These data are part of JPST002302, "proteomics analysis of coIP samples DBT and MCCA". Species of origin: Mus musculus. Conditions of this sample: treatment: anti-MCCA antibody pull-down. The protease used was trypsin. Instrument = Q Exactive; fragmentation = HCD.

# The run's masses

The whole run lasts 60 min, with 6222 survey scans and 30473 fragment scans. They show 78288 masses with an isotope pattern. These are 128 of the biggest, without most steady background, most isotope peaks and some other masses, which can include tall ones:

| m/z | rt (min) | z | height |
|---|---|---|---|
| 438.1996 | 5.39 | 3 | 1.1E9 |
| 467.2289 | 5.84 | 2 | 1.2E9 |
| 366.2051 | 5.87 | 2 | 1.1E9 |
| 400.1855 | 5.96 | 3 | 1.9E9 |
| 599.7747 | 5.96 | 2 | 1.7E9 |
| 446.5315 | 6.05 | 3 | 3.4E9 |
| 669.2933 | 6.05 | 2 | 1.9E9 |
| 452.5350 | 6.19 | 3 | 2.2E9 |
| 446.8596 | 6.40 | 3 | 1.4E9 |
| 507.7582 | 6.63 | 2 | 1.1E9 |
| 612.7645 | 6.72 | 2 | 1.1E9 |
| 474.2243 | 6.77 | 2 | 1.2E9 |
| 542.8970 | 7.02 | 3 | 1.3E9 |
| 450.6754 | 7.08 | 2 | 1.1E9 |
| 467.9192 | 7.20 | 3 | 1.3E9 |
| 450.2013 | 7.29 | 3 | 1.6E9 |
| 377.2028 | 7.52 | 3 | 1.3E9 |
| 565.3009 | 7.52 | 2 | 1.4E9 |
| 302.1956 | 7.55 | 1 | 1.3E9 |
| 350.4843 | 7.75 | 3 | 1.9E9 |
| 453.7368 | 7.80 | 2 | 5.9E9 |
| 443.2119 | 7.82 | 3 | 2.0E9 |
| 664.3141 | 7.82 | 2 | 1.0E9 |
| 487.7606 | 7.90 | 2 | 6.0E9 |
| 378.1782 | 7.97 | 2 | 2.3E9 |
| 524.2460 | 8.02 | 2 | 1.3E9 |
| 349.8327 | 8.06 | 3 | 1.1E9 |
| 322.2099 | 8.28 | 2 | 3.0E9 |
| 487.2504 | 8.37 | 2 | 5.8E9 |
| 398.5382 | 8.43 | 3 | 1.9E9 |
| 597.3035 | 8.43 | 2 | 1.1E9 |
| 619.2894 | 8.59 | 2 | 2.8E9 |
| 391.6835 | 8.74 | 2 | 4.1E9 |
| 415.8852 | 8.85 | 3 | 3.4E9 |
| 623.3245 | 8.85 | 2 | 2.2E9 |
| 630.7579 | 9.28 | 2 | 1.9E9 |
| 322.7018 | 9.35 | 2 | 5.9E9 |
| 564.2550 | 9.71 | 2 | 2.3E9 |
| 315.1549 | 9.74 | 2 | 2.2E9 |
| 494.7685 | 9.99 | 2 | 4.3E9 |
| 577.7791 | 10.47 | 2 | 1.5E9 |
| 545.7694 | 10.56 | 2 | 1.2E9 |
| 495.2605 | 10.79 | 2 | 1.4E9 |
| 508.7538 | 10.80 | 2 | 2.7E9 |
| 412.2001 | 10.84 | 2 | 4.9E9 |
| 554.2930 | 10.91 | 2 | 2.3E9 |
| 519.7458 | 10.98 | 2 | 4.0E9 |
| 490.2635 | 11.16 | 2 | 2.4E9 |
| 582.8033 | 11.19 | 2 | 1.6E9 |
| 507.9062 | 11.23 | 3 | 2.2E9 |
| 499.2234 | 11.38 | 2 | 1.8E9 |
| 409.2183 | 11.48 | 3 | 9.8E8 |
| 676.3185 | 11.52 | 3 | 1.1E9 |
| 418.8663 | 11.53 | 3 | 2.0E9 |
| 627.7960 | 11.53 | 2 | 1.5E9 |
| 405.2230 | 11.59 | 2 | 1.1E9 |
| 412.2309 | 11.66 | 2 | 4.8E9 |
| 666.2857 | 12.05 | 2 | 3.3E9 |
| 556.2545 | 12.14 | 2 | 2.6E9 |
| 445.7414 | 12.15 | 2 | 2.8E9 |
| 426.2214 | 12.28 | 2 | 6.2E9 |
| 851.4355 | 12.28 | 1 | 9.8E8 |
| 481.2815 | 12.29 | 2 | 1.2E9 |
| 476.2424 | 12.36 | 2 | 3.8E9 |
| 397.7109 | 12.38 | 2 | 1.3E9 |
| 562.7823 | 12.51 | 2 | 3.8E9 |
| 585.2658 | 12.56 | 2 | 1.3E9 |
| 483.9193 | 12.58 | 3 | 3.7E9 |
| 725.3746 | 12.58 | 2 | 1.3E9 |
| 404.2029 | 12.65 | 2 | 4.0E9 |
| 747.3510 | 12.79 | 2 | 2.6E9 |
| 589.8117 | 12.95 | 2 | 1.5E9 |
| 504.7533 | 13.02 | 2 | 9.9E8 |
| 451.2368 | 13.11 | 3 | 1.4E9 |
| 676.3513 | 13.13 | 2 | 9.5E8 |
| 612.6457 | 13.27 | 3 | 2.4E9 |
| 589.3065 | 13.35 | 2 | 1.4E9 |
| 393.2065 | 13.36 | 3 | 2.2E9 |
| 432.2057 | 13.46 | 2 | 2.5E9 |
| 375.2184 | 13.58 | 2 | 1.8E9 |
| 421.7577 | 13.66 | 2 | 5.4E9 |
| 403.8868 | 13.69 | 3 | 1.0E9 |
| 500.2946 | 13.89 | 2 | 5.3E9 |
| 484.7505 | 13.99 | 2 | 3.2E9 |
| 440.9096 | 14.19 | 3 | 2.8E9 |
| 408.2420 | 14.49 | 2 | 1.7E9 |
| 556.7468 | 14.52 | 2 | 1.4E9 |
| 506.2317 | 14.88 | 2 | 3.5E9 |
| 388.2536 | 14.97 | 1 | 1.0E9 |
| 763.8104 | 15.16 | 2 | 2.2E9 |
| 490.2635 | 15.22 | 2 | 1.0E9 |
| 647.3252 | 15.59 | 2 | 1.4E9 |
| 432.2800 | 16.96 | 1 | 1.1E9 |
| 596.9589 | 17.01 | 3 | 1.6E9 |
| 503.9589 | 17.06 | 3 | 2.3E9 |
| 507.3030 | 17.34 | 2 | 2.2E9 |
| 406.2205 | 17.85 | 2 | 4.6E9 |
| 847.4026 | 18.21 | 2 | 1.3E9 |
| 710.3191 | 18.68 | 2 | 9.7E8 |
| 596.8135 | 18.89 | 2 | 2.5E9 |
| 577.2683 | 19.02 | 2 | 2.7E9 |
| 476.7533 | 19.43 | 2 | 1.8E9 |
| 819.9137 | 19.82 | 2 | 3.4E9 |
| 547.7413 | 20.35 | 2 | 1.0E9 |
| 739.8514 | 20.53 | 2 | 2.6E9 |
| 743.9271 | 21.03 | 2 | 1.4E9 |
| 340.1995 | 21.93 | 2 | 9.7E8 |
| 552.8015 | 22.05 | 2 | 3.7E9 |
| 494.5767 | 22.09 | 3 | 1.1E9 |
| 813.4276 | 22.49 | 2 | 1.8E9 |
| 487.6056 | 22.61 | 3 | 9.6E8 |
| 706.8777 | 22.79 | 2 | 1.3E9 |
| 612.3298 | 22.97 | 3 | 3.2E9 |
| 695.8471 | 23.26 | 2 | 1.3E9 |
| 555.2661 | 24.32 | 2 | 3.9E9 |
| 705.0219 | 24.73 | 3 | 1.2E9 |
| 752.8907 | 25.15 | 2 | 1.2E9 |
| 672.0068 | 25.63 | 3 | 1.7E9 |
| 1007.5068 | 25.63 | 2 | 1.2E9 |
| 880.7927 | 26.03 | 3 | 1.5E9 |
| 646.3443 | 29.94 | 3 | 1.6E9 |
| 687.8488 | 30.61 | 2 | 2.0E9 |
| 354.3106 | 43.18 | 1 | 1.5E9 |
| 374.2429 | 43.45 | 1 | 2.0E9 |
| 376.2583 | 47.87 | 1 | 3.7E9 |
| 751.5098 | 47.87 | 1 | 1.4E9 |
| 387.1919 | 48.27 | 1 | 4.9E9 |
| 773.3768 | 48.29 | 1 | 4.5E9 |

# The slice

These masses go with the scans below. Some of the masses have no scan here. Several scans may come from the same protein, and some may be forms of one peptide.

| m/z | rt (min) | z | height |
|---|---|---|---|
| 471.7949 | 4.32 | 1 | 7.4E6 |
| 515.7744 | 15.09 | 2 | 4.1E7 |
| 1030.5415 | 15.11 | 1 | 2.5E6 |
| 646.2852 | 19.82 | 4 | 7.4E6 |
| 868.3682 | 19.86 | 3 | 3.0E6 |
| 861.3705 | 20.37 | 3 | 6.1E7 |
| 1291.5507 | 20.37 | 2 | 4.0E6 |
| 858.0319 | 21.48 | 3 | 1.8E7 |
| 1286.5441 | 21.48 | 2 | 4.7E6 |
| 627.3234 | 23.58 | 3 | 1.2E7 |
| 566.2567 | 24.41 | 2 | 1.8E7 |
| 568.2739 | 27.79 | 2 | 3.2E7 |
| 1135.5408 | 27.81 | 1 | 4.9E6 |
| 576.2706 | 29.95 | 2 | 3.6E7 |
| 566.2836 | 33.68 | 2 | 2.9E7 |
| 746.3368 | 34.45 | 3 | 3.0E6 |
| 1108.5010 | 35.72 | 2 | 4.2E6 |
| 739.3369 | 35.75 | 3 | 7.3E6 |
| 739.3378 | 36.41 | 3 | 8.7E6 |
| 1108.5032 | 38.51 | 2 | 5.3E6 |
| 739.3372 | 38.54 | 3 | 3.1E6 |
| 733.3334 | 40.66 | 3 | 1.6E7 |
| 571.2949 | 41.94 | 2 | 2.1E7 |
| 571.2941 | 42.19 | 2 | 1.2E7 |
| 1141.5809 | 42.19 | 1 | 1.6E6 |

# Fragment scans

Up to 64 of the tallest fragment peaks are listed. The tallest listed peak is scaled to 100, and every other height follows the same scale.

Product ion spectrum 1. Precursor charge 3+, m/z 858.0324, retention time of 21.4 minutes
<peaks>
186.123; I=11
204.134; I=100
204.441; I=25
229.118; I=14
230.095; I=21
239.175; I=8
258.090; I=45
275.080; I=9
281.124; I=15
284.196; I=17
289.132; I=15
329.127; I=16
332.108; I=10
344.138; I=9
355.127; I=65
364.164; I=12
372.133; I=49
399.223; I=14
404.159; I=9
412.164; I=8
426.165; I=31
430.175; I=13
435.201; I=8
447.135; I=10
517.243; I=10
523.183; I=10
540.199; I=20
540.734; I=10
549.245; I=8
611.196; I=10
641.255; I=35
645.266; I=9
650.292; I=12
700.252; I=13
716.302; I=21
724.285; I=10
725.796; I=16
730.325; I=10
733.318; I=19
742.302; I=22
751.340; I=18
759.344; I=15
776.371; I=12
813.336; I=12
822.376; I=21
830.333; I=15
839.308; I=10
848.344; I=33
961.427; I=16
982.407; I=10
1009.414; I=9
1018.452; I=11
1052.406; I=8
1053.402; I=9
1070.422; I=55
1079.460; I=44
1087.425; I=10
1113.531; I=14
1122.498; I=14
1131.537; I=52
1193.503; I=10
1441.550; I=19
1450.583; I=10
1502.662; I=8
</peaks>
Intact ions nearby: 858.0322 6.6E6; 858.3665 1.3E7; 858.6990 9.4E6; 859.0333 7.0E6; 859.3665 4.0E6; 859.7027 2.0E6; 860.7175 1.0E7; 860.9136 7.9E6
Sequence: GLLDSEDC(triox)KLPC(cam)NPC(cam)ATTNAC(cam)GK (85%)
Matched peaks:
ion	m/z
y_2	204.13
internal PC(cam)N	372.13
y_10	1079.46
y_8	822.38
y_7	751.34
b_3	284.20
internal PC(cam)A	329.13
y_13 2+	725.80
b_4	399.22
b_10	1122.50
internal PC(cam)NPC(cam)A	700.25
internal PC(cam)AT	430.18
y_3	364.16
y_6	650.29
y_2-H2O	186.12
y_19 2+	1087.43
y_13	1450.58
internal DSED	447.14
y_9	982.41
internal DSE	332.11
b_7	730.33
y_11	1193.50
b_9	1009.41
internal PC(cam)ATTN	645.27
y_4	435.20
y_5	549.25

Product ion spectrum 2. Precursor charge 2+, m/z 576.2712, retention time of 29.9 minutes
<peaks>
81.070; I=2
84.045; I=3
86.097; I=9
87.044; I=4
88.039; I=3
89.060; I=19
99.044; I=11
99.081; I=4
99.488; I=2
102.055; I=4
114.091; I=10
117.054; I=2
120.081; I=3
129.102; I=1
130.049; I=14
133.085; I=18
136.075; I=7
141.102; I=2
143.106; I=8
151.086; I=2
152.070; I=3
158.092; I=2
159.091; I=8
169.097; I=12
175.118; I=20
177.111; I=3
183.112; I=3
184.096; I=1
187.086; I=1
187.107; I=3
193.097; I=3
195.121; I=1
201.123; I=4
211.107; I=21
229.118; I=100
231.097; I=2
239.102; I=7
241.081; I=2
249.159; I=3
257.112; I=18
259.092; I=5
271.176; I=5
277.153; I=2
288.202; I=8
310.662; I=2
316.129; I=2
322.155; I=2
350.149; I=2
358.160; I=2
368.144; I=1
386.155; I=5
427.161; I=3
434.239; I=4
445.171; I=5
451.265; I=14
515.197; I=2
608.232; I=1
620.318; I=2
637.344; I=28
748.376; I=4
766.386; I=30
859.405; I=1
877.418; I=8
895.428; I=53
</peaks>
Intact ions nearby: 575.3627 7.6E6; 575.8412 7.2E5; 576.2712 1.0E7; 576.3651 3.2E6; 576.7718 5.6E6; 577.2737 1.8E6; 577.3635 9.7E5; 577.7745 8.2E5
Sequence: (ac)-DVEEWYIR (80%)
Matched peaks:
ion	m/z
a_2	229.12
y_6	895.43
y_5	766.39
y_4	637.34
y_1	175.12
b_2	257.11
a_1	130.05
y_3	451.27
imm(L/I)	86.10
imm(W)	159.09
y_2	288.20
y_6-H2O	877.42
imm(Y)	136.08
b_2-H2O	239.10
internal EE	259.09
y_2-NH3	271.18
b_3	386.16
internal EEW	445.17
imm(E)	102.06
y_3-NH3	434.24
y_5-H2O	748.38
internal EEW-H2O	427.16
internal YI-CO	249.16
imm(D)	88.04
imm(E-H2O)	84.05
internal EE-H2O	241.08
internal EW	316.13
y_1-NH3	158.09
internal WY-CO	322.16
y_4-NH3	620.32
y_4-NH3 2+	310.66
internal WY	350.15
a_3	358.16
b_4	515.20
internal EE-CO	231.10
internal YI	277.15
internal EEWY	608.23
b_3-H2O	368.14

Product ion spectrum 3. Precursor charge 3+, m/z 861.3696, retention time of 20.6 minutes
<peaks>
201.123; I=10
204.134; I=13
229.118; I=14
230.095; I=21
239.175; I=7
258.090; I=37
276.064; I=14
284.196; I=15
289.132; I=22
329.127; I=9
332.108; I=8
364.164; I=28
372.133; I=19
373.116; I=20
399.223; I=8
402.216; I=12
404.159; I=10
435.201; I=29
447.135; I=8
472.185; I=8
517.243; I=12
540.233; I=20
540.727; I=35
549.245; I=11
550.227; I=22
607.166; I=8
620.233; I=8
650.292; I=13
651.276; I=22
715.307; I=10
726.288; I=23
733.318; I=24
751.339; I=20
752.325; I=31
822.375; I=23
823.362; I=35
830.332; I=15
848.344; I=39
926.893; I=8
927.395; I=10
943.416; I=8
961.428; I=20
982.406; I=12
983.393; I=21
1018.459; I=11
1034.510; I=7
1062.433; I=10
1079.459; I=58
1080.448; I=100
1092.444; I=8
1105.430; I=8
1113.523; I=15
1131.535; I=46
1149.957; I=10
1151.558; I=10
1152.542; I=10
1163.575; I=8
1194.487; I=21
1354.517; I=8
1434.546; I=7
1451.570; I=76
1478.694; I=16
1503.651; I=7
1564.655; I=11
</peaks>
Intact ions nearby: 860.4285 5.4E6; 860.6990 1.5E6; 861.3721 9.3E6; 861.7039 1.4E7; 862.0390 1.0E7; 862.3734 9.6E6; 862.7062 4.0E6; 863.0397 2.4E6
Relative to scan 1, this peptide measures about 10.01 Da heavier. Recurring here: scan 1's y_3, y_4, y_5, y_6, y_7, y_8, y_9 and y_10. Moved by the same mass, divided by the ion's charge: that scan's y_19 2+ to 1092.44.
Sequence: GLLDSEDC(cam)KLPC(cam)N(deam)PC(cam)ATTNAC(cam)GK (98%)
Matched peaks:
ion	m/z
y_13	1451.57
y_10	1079.46
b_10	1131.54
internal PC(cam)	258.09
b_13 2+	752.33
y_4	435.20
y_3	364.16
y_13 2+	726.29
y_8	822.38
internal C(cam)K	289.13
y_11	1194.49
internal PC(cam)-CO	230.10
internal PC(cam)N(deam)	373.12
y_10 2+	540.23
y_7	751.34
b_10-H2O	1113.52
b_3	284.20
internal DC(cam)	276.06
internal LD	229.12
y_2	204.13
y_6	650.29
internal DC(cam)KL	517.24
internal C(cam)KL	402.22
y_9	982.41
y_5	549.25
y_14	1564.66
b_9	1018.46
internal DC(cam)K	404.16
y_10-NH3	1062.43
y_20 2+	1149.96
y_16 2+ isotope	927.40
internal LD-CO	201.12
internal PC(cam)A	329.13
y_12	1354.52
internal DSE	332.11
y_19 2+	1092.44
b_4	399.22
internal DSED	447.14
y_16 2+	926.89
y_13-NH3	1434.55
b_13	1503.65

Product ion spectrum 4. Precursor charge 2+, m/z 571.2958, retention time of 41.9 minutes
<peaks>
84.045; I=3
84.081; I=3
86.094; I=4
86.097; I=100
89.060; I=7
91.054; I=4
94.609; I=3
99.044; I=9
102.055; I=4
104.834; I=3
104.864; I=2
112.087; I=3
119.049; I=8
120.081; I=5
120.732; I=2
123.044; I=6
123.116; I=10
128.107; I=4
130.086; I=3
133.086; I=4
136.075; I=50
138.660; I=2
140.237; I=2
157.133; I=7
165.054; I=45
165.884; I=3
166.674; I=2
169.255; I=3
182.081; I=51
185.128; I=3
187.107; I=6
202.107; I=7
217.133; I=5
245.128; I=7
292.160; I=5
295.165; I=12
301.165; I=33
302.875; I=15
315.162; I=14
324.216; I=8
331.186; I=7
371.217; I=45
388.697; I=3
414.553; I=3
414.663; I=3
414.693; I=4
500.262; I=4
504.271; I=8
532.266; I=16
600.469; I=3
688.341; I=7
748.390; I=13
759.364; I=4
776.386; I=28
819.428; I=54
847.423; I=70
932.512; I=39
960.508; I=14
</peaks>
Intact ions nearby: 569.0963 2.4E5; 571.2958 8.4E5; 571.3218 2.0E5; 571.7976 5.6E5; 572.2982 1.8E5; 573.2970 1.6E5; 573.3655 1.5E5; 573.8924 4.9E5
Sequence: (+26)-RYWPFALY (75%)
From: Keratin-associated protein 8-1 (Krtap8-1, O08633) (or a close relative), a common contaminant, if the peptide is right
Matched peaks:
ion	m/z
imm(L/I)	86.10
b_6	847.42
a_6	819.43
y_1	182.08
imm(Y)	136.08
a_7	932.51
b_5	776.39
b_3	532.27
b_7	960.51
b_4 2+	315.16
a_5	748.39
y_2	295.17
a_3	504.27
internal AL-CO	157.13
internal PF	245.13
internal PF-CO	217.13
imm(F)	120.08
b_5-NH3	759.36
imm(R-NH3)	112.09
internal AL	185.13
b_5 2+	388.70

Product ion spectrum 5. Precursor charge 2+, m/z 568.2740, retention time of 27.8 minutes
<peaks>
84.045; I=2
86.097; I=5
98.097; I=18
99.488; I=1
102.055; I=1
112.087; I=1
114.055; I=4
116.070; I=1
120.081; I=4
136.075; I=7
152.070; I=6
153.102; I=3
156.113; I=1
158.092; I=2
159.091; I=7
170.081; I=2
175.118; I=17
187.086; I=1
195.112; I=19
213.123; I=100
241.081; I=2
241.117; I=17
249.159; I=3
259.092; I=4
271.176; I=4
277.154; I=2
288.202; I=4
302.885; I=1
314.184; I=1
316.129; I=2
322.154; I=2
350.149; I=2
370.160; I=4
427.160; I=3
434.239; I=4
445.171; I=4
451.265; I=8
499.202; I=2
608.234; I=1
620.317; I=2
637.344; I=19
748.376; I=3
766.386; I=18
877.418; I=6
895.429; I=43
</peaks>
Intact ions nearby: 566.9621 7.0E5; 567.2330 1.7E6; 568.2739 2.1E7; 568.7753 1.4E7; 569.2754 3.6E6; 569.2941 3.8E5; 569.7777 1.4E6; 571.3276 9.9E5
Sequence: (+26)-DVEEWYIR (85%)
Matched peaks:
ion	m/z
a_2	213.12
y_6	895.43
y_4	637.34
y_5	766.39
b_2	241.12
y_1	175.12
y_3	451.27
imm(W)	159.09
imm(Y)	136.08
y_6-H2O	877.42
imm(L/I)	86.10
a_1	114.06
y_2-NH3	271.18
b_3	370.16
y_2	288.20
y_3-NH3	434.24
internal EEW	445.17
internal EE	259.09
internal EEW-H2O	427.16
y_5-H2O	748.38
internal YI-CO	249.16
internal EW	316.13
y_1-NH3	158.09
internal WY-CO	322.15
internal YI	277.15
internal EE-H2O	241.08
internal WY	350.15
y_4-NH3	620.32
imm(E-H2O)	84.05
b_4	499.20
imm(E)	102.06
internal EEWY	608.23
imm(R-NH3)	112.09

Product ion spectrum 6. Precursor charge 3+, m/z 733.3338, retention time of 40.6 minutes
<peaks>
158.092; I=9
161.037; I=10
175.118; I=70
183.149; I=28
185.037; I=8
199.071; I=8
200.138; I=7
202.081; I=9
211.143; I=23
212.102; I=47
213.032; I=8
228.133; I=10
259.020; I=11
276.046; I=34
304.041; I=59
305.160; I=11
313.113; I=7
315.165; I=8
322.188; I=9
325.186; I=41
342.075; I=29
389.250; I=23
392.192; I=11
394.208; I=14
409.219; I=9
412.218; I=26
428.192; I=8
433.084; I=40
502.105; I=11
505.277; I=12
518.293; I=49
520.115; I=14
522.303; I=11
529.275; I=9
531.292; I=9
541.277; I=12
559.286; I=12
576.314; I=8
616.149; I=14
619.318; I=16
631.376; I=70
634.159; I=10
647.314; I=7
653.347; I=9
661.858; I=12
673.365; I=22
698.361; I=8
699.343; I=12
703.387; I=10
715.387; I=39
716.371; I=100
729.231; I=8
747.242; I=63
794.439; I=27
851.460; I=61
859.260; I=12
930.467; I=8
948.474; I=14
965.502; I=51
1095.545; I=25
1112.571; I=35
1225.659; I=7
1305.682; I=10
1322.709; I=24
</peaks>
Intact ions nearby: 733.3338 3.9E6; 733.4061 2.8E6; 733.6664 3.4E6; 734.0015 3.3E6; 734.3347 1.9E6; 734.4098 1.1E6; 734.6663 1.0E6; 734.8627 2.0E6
Sequence: not identified

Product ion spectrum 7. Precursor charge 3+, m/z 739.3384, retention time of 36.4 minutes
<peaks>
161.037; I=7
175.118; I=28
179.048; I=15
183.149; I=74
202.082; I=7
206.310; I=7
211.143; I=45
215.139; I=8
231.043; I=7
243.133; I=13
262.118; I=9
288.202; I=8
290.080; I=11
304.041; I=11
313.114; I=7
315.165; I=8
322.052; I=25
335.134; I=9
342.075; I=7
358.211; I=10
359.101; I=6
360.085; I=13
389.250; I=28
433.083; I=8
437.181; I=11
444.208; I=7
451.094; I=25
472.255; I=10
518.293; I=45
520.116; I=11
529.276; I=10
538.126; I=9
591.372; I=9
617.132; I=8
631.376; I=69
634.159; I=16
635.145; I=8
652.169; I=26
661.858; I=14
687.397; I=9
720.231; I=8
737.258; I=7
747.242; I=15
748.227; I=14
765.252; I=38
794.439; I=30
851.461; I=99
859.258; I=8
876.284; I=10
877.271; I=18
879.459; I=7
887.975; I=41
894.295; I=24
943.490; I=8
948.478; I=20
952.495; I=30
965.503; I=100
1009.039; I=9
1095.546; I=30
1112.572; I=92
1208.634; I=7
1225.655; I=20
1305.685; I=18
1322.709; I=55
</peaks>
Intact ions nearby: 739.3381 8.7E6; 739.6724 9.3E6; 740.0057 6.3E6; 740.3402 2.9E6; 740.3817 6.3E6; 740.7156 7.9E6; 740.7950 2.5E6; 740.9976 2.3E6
Sequence: not identified

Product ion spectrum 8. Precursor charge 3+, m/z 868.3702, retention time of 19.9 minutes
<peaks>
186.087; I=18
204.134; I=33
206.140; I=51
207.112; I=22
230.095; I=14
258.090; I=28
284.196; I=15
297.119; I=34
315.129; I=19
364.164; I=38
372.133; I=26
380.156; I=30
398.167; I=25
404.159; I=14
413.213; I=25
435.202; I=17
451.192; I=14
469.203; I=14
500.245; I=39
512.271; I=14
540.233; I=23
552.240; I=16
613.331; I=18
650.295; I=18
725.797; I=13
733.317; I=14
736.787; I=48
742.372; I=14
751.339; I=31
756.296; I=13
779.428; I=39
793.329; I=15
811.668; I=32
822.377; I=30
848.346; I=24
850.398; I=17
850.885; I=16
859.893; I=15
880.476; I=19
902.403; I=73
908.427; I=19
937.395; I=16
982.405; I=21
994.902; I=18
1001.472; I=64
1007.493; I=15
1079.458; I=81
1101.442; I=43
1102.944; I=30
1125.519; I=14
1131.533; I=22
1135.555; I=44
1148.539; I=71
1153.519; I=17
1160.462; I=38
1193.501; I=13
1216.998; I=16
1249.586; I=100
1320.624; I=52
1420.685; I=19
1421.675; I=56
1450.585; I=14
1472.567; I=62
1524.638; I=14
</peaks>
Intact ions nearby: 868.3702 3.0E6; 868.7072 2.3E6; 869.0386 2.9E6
Sequence: not identified

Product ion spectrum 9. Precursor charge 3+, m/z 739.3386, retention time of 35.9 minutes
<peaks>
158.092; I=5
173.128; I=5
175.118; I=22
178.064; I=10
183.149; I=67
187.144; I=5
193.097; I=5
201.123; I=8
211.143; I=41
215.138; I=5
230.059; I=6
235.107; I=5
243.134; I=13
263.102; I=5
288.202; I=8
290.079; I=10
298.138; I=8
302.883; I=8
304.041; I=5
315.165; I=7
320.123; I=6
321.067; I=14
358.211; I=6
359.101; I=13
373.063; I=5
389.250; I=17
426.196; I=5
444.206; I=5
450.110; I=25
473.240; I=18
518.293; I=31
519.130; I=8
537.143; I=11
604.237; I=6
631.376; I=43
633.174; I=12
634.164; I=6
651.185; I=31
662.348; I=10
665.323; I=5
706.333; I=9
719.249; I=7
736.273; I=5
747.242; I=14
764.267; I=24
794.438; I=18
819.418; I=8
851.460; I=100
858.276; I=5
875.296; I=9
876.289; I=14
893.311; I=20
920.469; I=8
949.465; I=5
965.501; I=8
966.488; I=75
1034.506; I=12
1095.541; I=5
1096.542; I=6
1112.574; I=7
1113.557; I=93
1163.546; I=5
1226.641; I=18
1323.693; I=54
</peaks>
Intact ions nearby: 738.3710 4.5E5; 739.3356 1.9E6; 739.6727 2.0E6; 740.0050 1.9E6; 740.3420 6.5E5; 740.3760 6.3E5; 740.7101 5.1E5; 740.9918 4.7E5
Sequence: C(cam)C(cam)ESNLEPLFN(deam)GYIETLR (99%)
Matched peaks:
ion	m/z
y_7	851.46
y_9	1113.56
y_8	966.49
internal PL-CO	183.15
y_11	1323.69
y_5	631.38
internal PL	211.14
b_5	651.19
y_4	518.29
b_3	450.11
b_6	764.27
y_1	175.12
b_7	893.31
internal PLFN(deam)	473.24
y_10	1226.64
y_6	794.44
y_3	389.25
b_6-NH3	747.24
b_7-NH3	876.29
b_2	321.07
internal LE	243.13
b_5-H2O	633.17
b_4	537.14
internal C(cam)E	290.08
y_11 2+	662.35
b_7-H2O	875.30
b_4-H2O	519.13
y_2	288.20
internal SNL	315.17
internal PLF	358.21
b_5-NH3	634.16
y_9-H2O isotope	1096.54
internal FN(deam)G	320.12
y_9-H2O	1095.54
internal FN(deam)	263.10
internal TL	215.14
a_6	736.27
y_8-NH3	949.47
internal FN(deam)-CO	235.11
internal ESNL	444.21
internal TL-CO	187.14
y_1-NH3	158.09

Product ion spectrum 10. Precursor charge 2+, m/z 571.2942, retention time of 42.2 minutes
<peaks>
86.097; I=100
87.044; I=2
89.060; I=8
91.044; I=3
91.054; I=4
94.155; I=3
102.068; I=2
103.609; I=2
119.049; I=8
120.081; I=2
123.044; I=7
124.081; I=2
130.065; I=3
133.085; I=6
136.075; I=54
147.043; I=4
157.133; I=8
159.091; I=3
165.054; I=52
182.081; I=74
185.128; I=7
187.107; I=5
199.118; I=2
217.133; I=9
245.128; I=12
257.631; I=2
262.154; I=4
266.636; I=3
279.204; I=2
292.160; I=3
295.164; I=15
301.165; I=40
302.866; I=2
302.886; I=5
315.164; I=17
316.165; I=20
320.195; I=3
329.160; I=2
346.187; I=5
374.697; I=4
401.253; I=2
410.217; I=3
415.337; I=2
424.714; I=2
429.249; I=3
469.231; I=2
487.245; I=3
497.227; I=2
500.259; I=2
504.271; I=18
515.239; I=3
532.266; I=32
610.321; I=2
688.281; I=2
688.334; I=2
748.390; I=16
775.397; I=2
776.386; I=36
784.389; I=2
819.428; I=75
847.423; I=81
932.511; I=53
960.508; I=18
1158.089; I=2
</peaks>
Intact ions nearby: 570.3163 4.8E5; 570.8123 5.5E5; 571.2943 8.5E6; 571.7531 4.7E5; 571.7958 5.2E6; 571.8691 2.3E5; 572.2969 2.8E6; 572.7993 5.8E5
Sequence: (+26)-RYWPFALY (85%)
From: Keratin-associated protein 8-1 (Krtap8-1, O08633) (or a close relative), a common contaminant
Matched peaks:
ion	m/z
imm(L/I)	86.10
b_6	847.42
a_6	819.43
y_1	182.08
imm(Y)	136.08
a_7	932.51
b_5	776.39
b_3	532.27
internal PFA	316.17
a_3	504.27
b_7	960.51
b_4 2+	315.16
a_5	748.39
y_2	295.16
internal PF	245.13
internal PF-CO	217.13
internal AL-CO	157.13
internal AL	185.13
b_2	346.19
b_3-NH3	515.24
internal PFAL	429.25
imm(W)	159.09
imm(F)	120.08
y_5	610.32
b_2-NH3	329.16

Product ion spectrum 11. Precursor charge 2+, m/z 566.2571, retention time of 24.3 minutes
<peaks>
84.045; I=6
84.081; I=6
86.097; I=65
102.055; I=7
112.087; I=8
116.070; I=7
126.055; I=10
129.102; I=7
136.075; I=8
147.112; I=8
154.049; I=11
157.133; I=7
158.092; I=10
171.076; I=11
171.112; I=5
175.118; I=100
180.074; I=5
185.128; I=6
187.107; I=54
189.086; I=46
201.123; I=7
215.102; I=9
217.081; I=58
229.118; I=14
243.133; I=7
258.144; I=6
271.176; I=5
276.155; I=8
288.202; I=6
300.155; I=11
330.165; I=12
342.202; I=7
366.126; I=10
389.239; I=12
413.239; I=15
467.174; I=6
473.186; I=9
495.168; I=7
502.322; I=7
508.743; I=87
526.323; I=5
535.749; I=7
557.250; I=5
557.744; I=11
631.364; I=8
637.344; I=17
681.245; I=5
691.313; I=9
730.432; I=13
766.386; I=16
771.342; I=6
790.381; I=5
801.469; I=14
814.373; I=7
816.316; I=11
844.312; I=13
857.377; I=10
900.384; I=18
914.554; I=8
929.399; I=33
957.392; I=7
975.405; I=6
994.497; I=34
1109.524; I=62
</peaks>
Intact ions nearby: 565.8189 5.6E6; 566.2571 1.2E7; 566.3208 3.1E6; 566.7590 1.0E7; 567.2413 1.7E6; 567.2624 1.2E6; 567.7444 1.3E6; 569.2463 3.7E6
Compared with scan 5, the neutral mass is about 4.03 Da lighter. Recurring here: that scan's y_1, y_2, y_4 and y_5. Shifted by that mass: that scan's b_3 to 366.13, b_4 to 495.17.
Sequence: DVEEWYIR with a sodium ion in place of a proton (+21.982 Da); the site is not settled (90%)
Matched peaks:
ion	m/z
y_1	175.12
imm(L/I)	86.10
y_7	994.50
a_7	929.40
y_4	637.34
y_5	766.39
b_6	844.31
parent-NH3 2+	557.74
a_6	816.32
b_3	366.13
y_1-NH3	158.09
imm(R-NH3)	112.09
imm(Y)	136.08
imm(E)	102.06
b_4	495.17
b_7	957.39
a_4	467.17
y_2	288.20
imm(E-H2O)	84.05
y_2-NH3	271.18
parent-H2O 2+	557.25
b_5	681.25

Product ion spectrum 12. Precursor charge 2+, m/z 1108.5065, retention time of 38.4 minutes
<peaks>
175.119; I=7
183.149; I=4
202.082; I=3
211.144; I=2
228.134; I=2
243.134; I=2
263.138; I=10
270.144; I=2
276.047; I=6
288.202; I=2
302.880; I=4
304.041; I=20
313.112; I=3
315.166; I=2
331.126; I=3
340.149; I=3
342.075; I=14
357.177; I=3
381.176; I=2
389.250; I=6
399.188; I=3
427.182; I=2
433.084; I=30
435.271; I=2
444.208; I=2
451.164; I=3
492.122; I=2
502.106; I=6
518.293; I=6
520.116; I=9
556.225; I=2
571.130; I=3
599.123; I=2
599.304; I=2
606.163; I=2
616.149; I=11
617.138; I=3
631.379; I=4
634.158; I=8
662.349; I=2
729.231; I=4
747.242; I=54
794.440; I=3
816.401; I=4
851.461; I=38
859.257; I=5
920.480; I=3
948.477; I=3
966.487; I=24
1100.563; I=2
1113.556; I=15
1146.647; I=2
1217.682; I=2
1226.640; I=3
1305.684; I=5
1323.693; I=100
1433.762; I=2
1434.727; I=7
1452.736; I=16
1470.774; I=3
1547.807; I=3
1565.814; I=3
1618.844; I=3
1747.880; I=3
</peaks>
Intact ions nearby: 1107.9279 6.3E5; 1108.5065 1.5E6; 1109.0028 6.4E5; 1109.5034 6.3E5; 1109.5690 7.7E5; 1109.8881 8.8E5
The same neutral mass as scan 9, at another charge, but 3 min later. Recurring here: scan 9's y_5, y_6, y_7, y_8, y_9, y_10, y_11 and y_11 2+.
Sequence: C(cam)C(cam)ESNLEPLFN(deam)GYIETLR (99%)
Matched peaks:
ion	m/z
y_11	1323.69
b_6-NH3	747.24
y_7	851.46
y_8	966.49
y_12	1452.74
y_9	1113.56
b_5-NH3	634.16
y_1	175.12
y_12-H2O	1434.73
y_4	518.29
y_3	389.25
y_11-H2O	1305.68
y_5	631.38
internal PL-CO	183.15
internal NLE	357.18
y_6	794.44
internal ESN-H2O	313.11
y_13	1565.81
y_13-H2O	1547.81
internal SN	202.08
y_16 2+	948.48
internal ESN	331.13
y_10	1226.64
internal PL	211.14
internal SNL	315.17
internal NL	228.13
internal LE	243.13
y_11 2+	662.35
y_2	288.20
internal ESNL	444.21

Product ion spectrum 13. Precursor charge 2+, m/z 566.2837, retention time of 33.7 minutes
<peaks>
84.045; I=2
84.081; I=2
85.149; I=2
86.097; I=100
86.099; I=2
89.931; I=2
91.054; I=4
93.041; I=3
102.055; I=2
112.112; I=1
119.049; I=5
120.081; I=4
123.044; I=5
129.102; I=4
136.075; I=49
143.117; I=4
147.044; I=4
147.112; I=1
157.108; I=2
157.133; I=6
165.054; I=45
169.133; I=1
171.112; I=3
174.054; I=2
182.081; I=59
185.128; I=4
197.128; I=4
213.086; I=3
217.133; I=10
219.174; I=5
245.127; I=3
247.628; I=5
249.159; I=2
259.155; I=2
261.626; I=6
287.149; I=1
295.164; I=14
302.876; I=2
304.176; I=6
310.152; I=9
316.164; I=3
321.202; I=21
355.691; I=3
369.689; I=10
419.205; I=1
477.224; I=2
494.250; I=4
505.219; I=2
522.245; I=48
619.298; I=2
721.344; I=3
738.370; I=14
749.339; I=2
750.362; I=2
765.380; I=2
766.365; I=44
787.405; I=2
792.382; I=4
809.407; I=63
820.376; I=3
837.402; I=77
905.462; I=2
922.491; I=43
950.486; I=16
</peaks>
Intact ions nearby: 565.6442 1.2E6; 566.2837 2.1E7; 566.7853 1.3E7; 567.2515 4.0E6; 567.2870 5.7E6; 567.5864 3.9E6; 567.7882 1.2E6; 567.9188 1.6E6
Relative to scan 10, the neutral mass is about 10.02 Da lighter. Shared peaks include scan 10's y_1 and y_2. Shifted by that mass, divided by the ion's charge: that scan's b_3 to 522.25, b_4 2+ to 310.15, b_5 to 766.37, b_6 to 837.40, b_7 to 950.49.
Sequence: RYW(ox)PFALY (75%)
From: Keratin-associated protein 8-1 (Krtap8-1, O08633) (or a close relative), a common contaminant, if the peptide is right
Matched peaks:
ion	m/z
imm(L/I)	86.10
b_6	837.40
a_6	809.41
y_1	182.08
imm(Y)	136.08
b_3	522.25
b_5	766.37
a_7	922.49
b_7	950.49
a_5	738.37
y_2	295.16
internal PF-CO	217.13
b_4 2+	310.15
internal AL-CO	157.13
imm(F)	120.08
internal AL	185.13
a_3	494.25
internal PFA	316.16
internal PF	245.13
b_6-NH3	820.38
b_5-NH3	749.34
b_4	619.30
b_3-NH3	505.22
b_6 2+	419.21

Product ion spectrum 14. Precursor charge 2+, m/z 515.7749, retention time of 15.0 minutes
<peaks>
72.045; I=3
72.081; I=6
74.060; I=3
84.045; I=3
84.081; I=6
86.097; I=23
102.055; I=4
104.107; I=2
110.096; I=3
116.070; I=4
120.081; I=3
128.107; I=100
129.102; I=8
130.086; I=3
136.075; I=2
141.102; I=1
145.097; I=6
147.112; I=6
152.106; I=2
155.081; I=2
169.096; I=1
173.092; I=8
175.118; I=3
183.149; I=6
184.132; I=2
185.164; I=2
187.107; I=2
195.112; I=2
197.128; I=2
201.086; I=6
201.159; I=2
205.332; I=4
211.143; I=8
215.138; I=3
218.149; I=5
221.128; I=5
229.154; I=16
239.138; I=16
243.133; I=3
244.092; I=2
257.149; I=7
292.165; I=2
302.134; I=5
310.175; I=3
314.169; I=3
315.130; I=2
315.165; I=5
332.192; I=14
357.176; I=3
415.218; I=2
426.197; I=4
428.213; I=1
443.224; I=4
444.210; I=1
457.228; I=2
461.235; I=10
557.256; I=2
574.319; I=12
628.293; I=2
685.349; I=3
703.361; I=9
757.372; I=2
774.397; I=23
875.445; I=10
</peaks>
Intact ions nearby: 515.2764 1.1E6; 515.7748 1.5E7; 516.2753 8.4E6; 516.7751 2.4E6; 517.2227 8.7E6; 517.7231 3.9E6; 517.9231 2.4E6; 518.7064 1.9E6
Sequence: (ac)-LTAEIENAK (90%)
Matched peaks:
ion	m/z
a_1	128.11
imm(L/I)	86.10
y_7	774.40
a_2	229.15
b_2-H2O	239.14
y_3	332.19
y_5	574.32
y_4	461.24
y_8	875.45
y_6	703.36
internal TA	173.09
y_1-H2O	129.10
b_2	257.15
y_1	147.11
internal AE	201.09
internal TA-CO	145.10
imm(K-NH3)	84.08
y_3-NH3	315.17
internal TAE	302.13
y_2	218.15
y_4-H2O	443.22
imm(E)	102.06
internal EI	243.13
imm(T)	74.06
b_3-H2O	310.18
internal EI-CO	215.14
internal AEI	314.17
internal IEN	357.18
y_6-H2O	685.35
imm(E-H2O)	84.05
y_1-NH3	130.09
internal TA-H2O	155.08
internal ENA	315.13
b_4	457.23
internal EN	244.09
internal TAEI	415.22
y_7-NH3	757.37
internal IENA	428.21
y_4-NH3	444.21

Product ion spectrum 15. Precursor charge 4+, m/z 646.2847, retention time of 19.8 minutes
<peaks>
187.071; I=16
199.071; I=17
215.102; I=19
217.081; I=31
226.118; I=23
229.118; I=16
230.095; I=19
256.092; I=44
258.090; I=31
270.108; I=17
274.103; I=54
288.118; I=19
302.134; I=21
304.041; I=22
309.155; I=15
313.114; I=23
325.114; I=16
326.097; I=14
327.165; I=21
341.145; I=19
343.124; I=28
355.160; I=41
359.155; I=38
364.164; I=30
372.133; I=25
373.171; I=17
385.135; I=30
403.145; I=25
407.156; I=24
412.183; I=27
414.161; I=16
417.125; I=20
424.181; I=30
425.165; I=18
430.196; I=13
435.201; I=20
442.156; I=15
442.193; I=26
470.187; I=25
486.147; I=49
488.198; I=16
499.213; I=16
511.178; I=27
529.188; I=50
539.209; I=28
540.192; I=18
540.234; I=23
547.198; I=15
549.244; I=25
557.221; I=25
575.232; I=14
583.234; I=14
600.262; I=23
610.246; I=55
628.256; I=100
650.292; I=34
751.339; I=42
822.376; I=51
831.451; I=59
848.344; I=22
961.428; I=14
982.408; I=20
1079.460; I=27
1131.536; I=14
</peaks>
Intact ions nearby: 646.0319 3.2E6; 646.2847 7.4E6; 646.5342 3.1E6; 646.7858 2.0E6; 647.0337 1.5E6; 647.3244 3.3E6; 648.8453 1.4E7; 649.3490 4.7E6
Sequence: GLLDSEDC(cam)KLPC(cam)NPC(cam)ATTNAC(cam)GK with an M+1 precursor (90%)
Matched peaks:
ion	m/z
y_8	822.38
y_7	751.34
y_6	650.29
y_3	364.16
y_10	1079.46
y_5	549.24
y_10 2+	540.23
y_4	435.20
y_9	982.41
b_10	1131.54

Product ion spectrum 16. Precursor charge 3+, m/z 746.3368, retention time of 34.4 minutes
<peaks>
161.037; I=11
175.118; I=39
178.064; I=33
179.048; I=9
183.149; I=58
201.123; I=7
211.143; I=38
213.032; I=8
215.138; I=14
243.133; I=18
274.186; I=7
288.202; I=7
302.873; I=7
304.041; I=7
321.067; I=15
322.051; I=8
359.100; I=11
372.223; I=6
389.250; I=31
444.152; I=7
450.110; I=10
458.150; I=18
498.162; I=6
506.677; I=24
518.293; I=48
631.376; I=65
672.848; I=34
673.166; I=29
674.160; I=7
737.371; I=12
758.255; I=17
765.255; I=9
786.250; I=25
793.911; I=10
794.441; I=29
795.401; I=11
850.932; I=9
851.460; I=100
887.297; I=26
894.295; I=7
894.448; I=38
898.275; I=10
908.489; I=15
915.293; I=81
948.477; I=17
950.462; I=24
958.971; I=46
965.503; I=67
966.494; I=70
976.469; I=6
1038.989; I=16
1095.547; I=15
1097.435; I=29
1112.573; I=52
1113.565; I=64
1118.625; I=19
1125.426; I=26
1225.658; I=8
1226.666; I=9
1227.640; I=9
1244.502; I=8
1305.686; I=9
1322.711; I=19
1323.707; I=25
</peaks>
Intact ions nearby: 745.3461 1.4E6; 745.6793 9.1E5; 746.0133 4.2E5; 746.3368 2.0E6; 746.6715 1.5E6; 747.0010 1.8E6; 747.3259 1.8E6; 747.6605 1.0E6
Compared with scan 12, this peptide measures about 20.99 Da heavier. Recurring here: that scan's y_1, y_2, y_3, y_4, y_5, y_6 and y_7. Shifted by that mass, divided by the ion's charge: scan 12's y_16 2+ to 958.97.
Sequence: C(cam)C(cam)ESNLEPLFNGYIETLR with a sodium ion in place of a proton (+21.982 Da); the site is not settled (90%)
Matched peaks:
ion	m/z
y_7	851.46
b_7	915.29
y_8	965.50
y_5	631.38
internal PL-CO	183.15
y_9	1112.57
y_4	518.29
y_16 2+	958.97
y_1	175.12
y_15 2+	894.45
internal PL	211.14
y_3	389.25
a_9	1097.44
y_6	794.44
a_7	887.30
b_9	1125.43
y_11 isotope	1323.71
y_16-NH3 2+	950.46
y_11	1322.71
internal IE	243.13
y_8-NH3	948.48
y_17 2+	1038.99
y_9-NH3	1095.55
b_2	321.07
internal TL	215.14
y_12 2+	737.37
b_3	450.11
y_13 2+	793.91
b_7-NH3	898.28
y_14 2+	850.93
y_10 isotope	1226.67
y_11-NH3	1305.69
y_10	1225.66
y_2	288.20
y_3-NH3	372.22

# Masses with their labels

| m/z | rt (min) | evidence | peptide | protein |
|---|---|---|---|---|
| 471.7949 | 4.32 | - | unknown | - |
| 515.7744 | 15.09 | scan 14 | (ac)-LTAEIENAK | - |
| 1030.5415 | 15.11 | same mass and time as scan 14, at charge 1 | (ac)-LTAEIENAK | - |
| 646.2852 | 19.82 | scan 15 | GLLDSEDC(cam)KLPC(cam)NPC(cam)ATTNAC(cam)GK with an M+1 precursor | - |
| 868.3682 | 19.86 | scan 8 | unknown | - |
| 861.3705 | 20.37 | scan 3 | GLLDSEDC(cam)KLPC(cam)N(deam)PC(cam)ATTNAC(cam)GK | - |
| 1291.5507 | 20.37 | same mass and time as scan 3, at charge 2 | GLLDSEDC(cam)KLPC(cam)N(deam)PC(cam)ATTNAC(cam)GK | - |
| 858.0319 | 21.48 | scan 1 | GLLDSEDC(triox)KLPC(cam)NPC(cam)ATTNAC(cam)GK | - |
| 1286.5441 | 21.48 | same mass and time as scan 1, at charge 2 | GLLDSEDC(triox)KLPC(cam)NPC(cam)ATTNAC(cam)GK | - |
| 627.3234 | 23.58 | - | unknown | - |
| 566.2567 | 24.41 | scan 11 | DVEEWYIR, carrying a sodium ion in place of a proton (+21.982 Da) at an undetermined site | - |
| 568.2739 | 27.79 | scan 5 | (+26)-DVEEWYIR | - |
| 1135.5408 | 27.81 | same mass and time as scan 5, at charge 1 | (+26)-DVEEWYIR | - |
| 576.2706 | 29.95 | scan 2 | (ac)-DVEEWYIR (uncertain) | - |
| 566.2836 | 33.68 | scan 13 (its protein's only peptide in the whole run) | RYW(ox)PFALY (uncertain) | Krtap8-1 (or a close relative), a contaminant, if the peptide is right (rests on one peptide) |
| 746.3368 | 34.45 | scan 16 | C(cam)C(cam)ESNLEPLFNGYIETLR and a sodium ion in place of a proton (+21.982 Da), position not fixed by the fragments | - |
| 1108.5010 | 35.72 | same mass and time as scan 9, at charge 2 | C(cam)C(cam)ESNLEPLFN(deam)GYIETLR | - |
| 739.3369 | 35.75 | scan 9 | C(cam)C(cam)ESNLEPLFN(deam)GYIETLR | - |
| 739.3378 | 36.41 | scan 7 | unknown | - |
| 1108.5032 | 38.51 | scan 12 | C(cam)C(cam)ESNLEPLFN(deam)GYIETLR | - |
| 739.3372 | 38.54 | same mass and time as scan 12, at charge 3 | C(cam)C(cam)ESNLEPLFN(deam)GYIETLR | - |
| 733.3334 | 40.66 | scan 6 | unknown | - |
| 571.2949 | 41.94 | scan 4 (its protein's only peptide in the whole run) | (+26)-RYWPFALY (uncertain) | Krtap8-1 (or a close relative), a contaminant, if the peptide is right (rests on one peptide) |
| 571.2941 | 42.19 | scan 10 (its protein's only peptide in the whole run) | (+26)-RYWPFALY | Krtap8-1 (or a close relative), a contaminant (rests on one peptide) |
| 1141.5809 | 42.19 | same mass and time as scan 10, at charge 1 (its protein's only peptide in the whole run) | (+26)-RYWPFALY | Krtap8-1 (or a close relative), a contaminant (rests on one peptide) |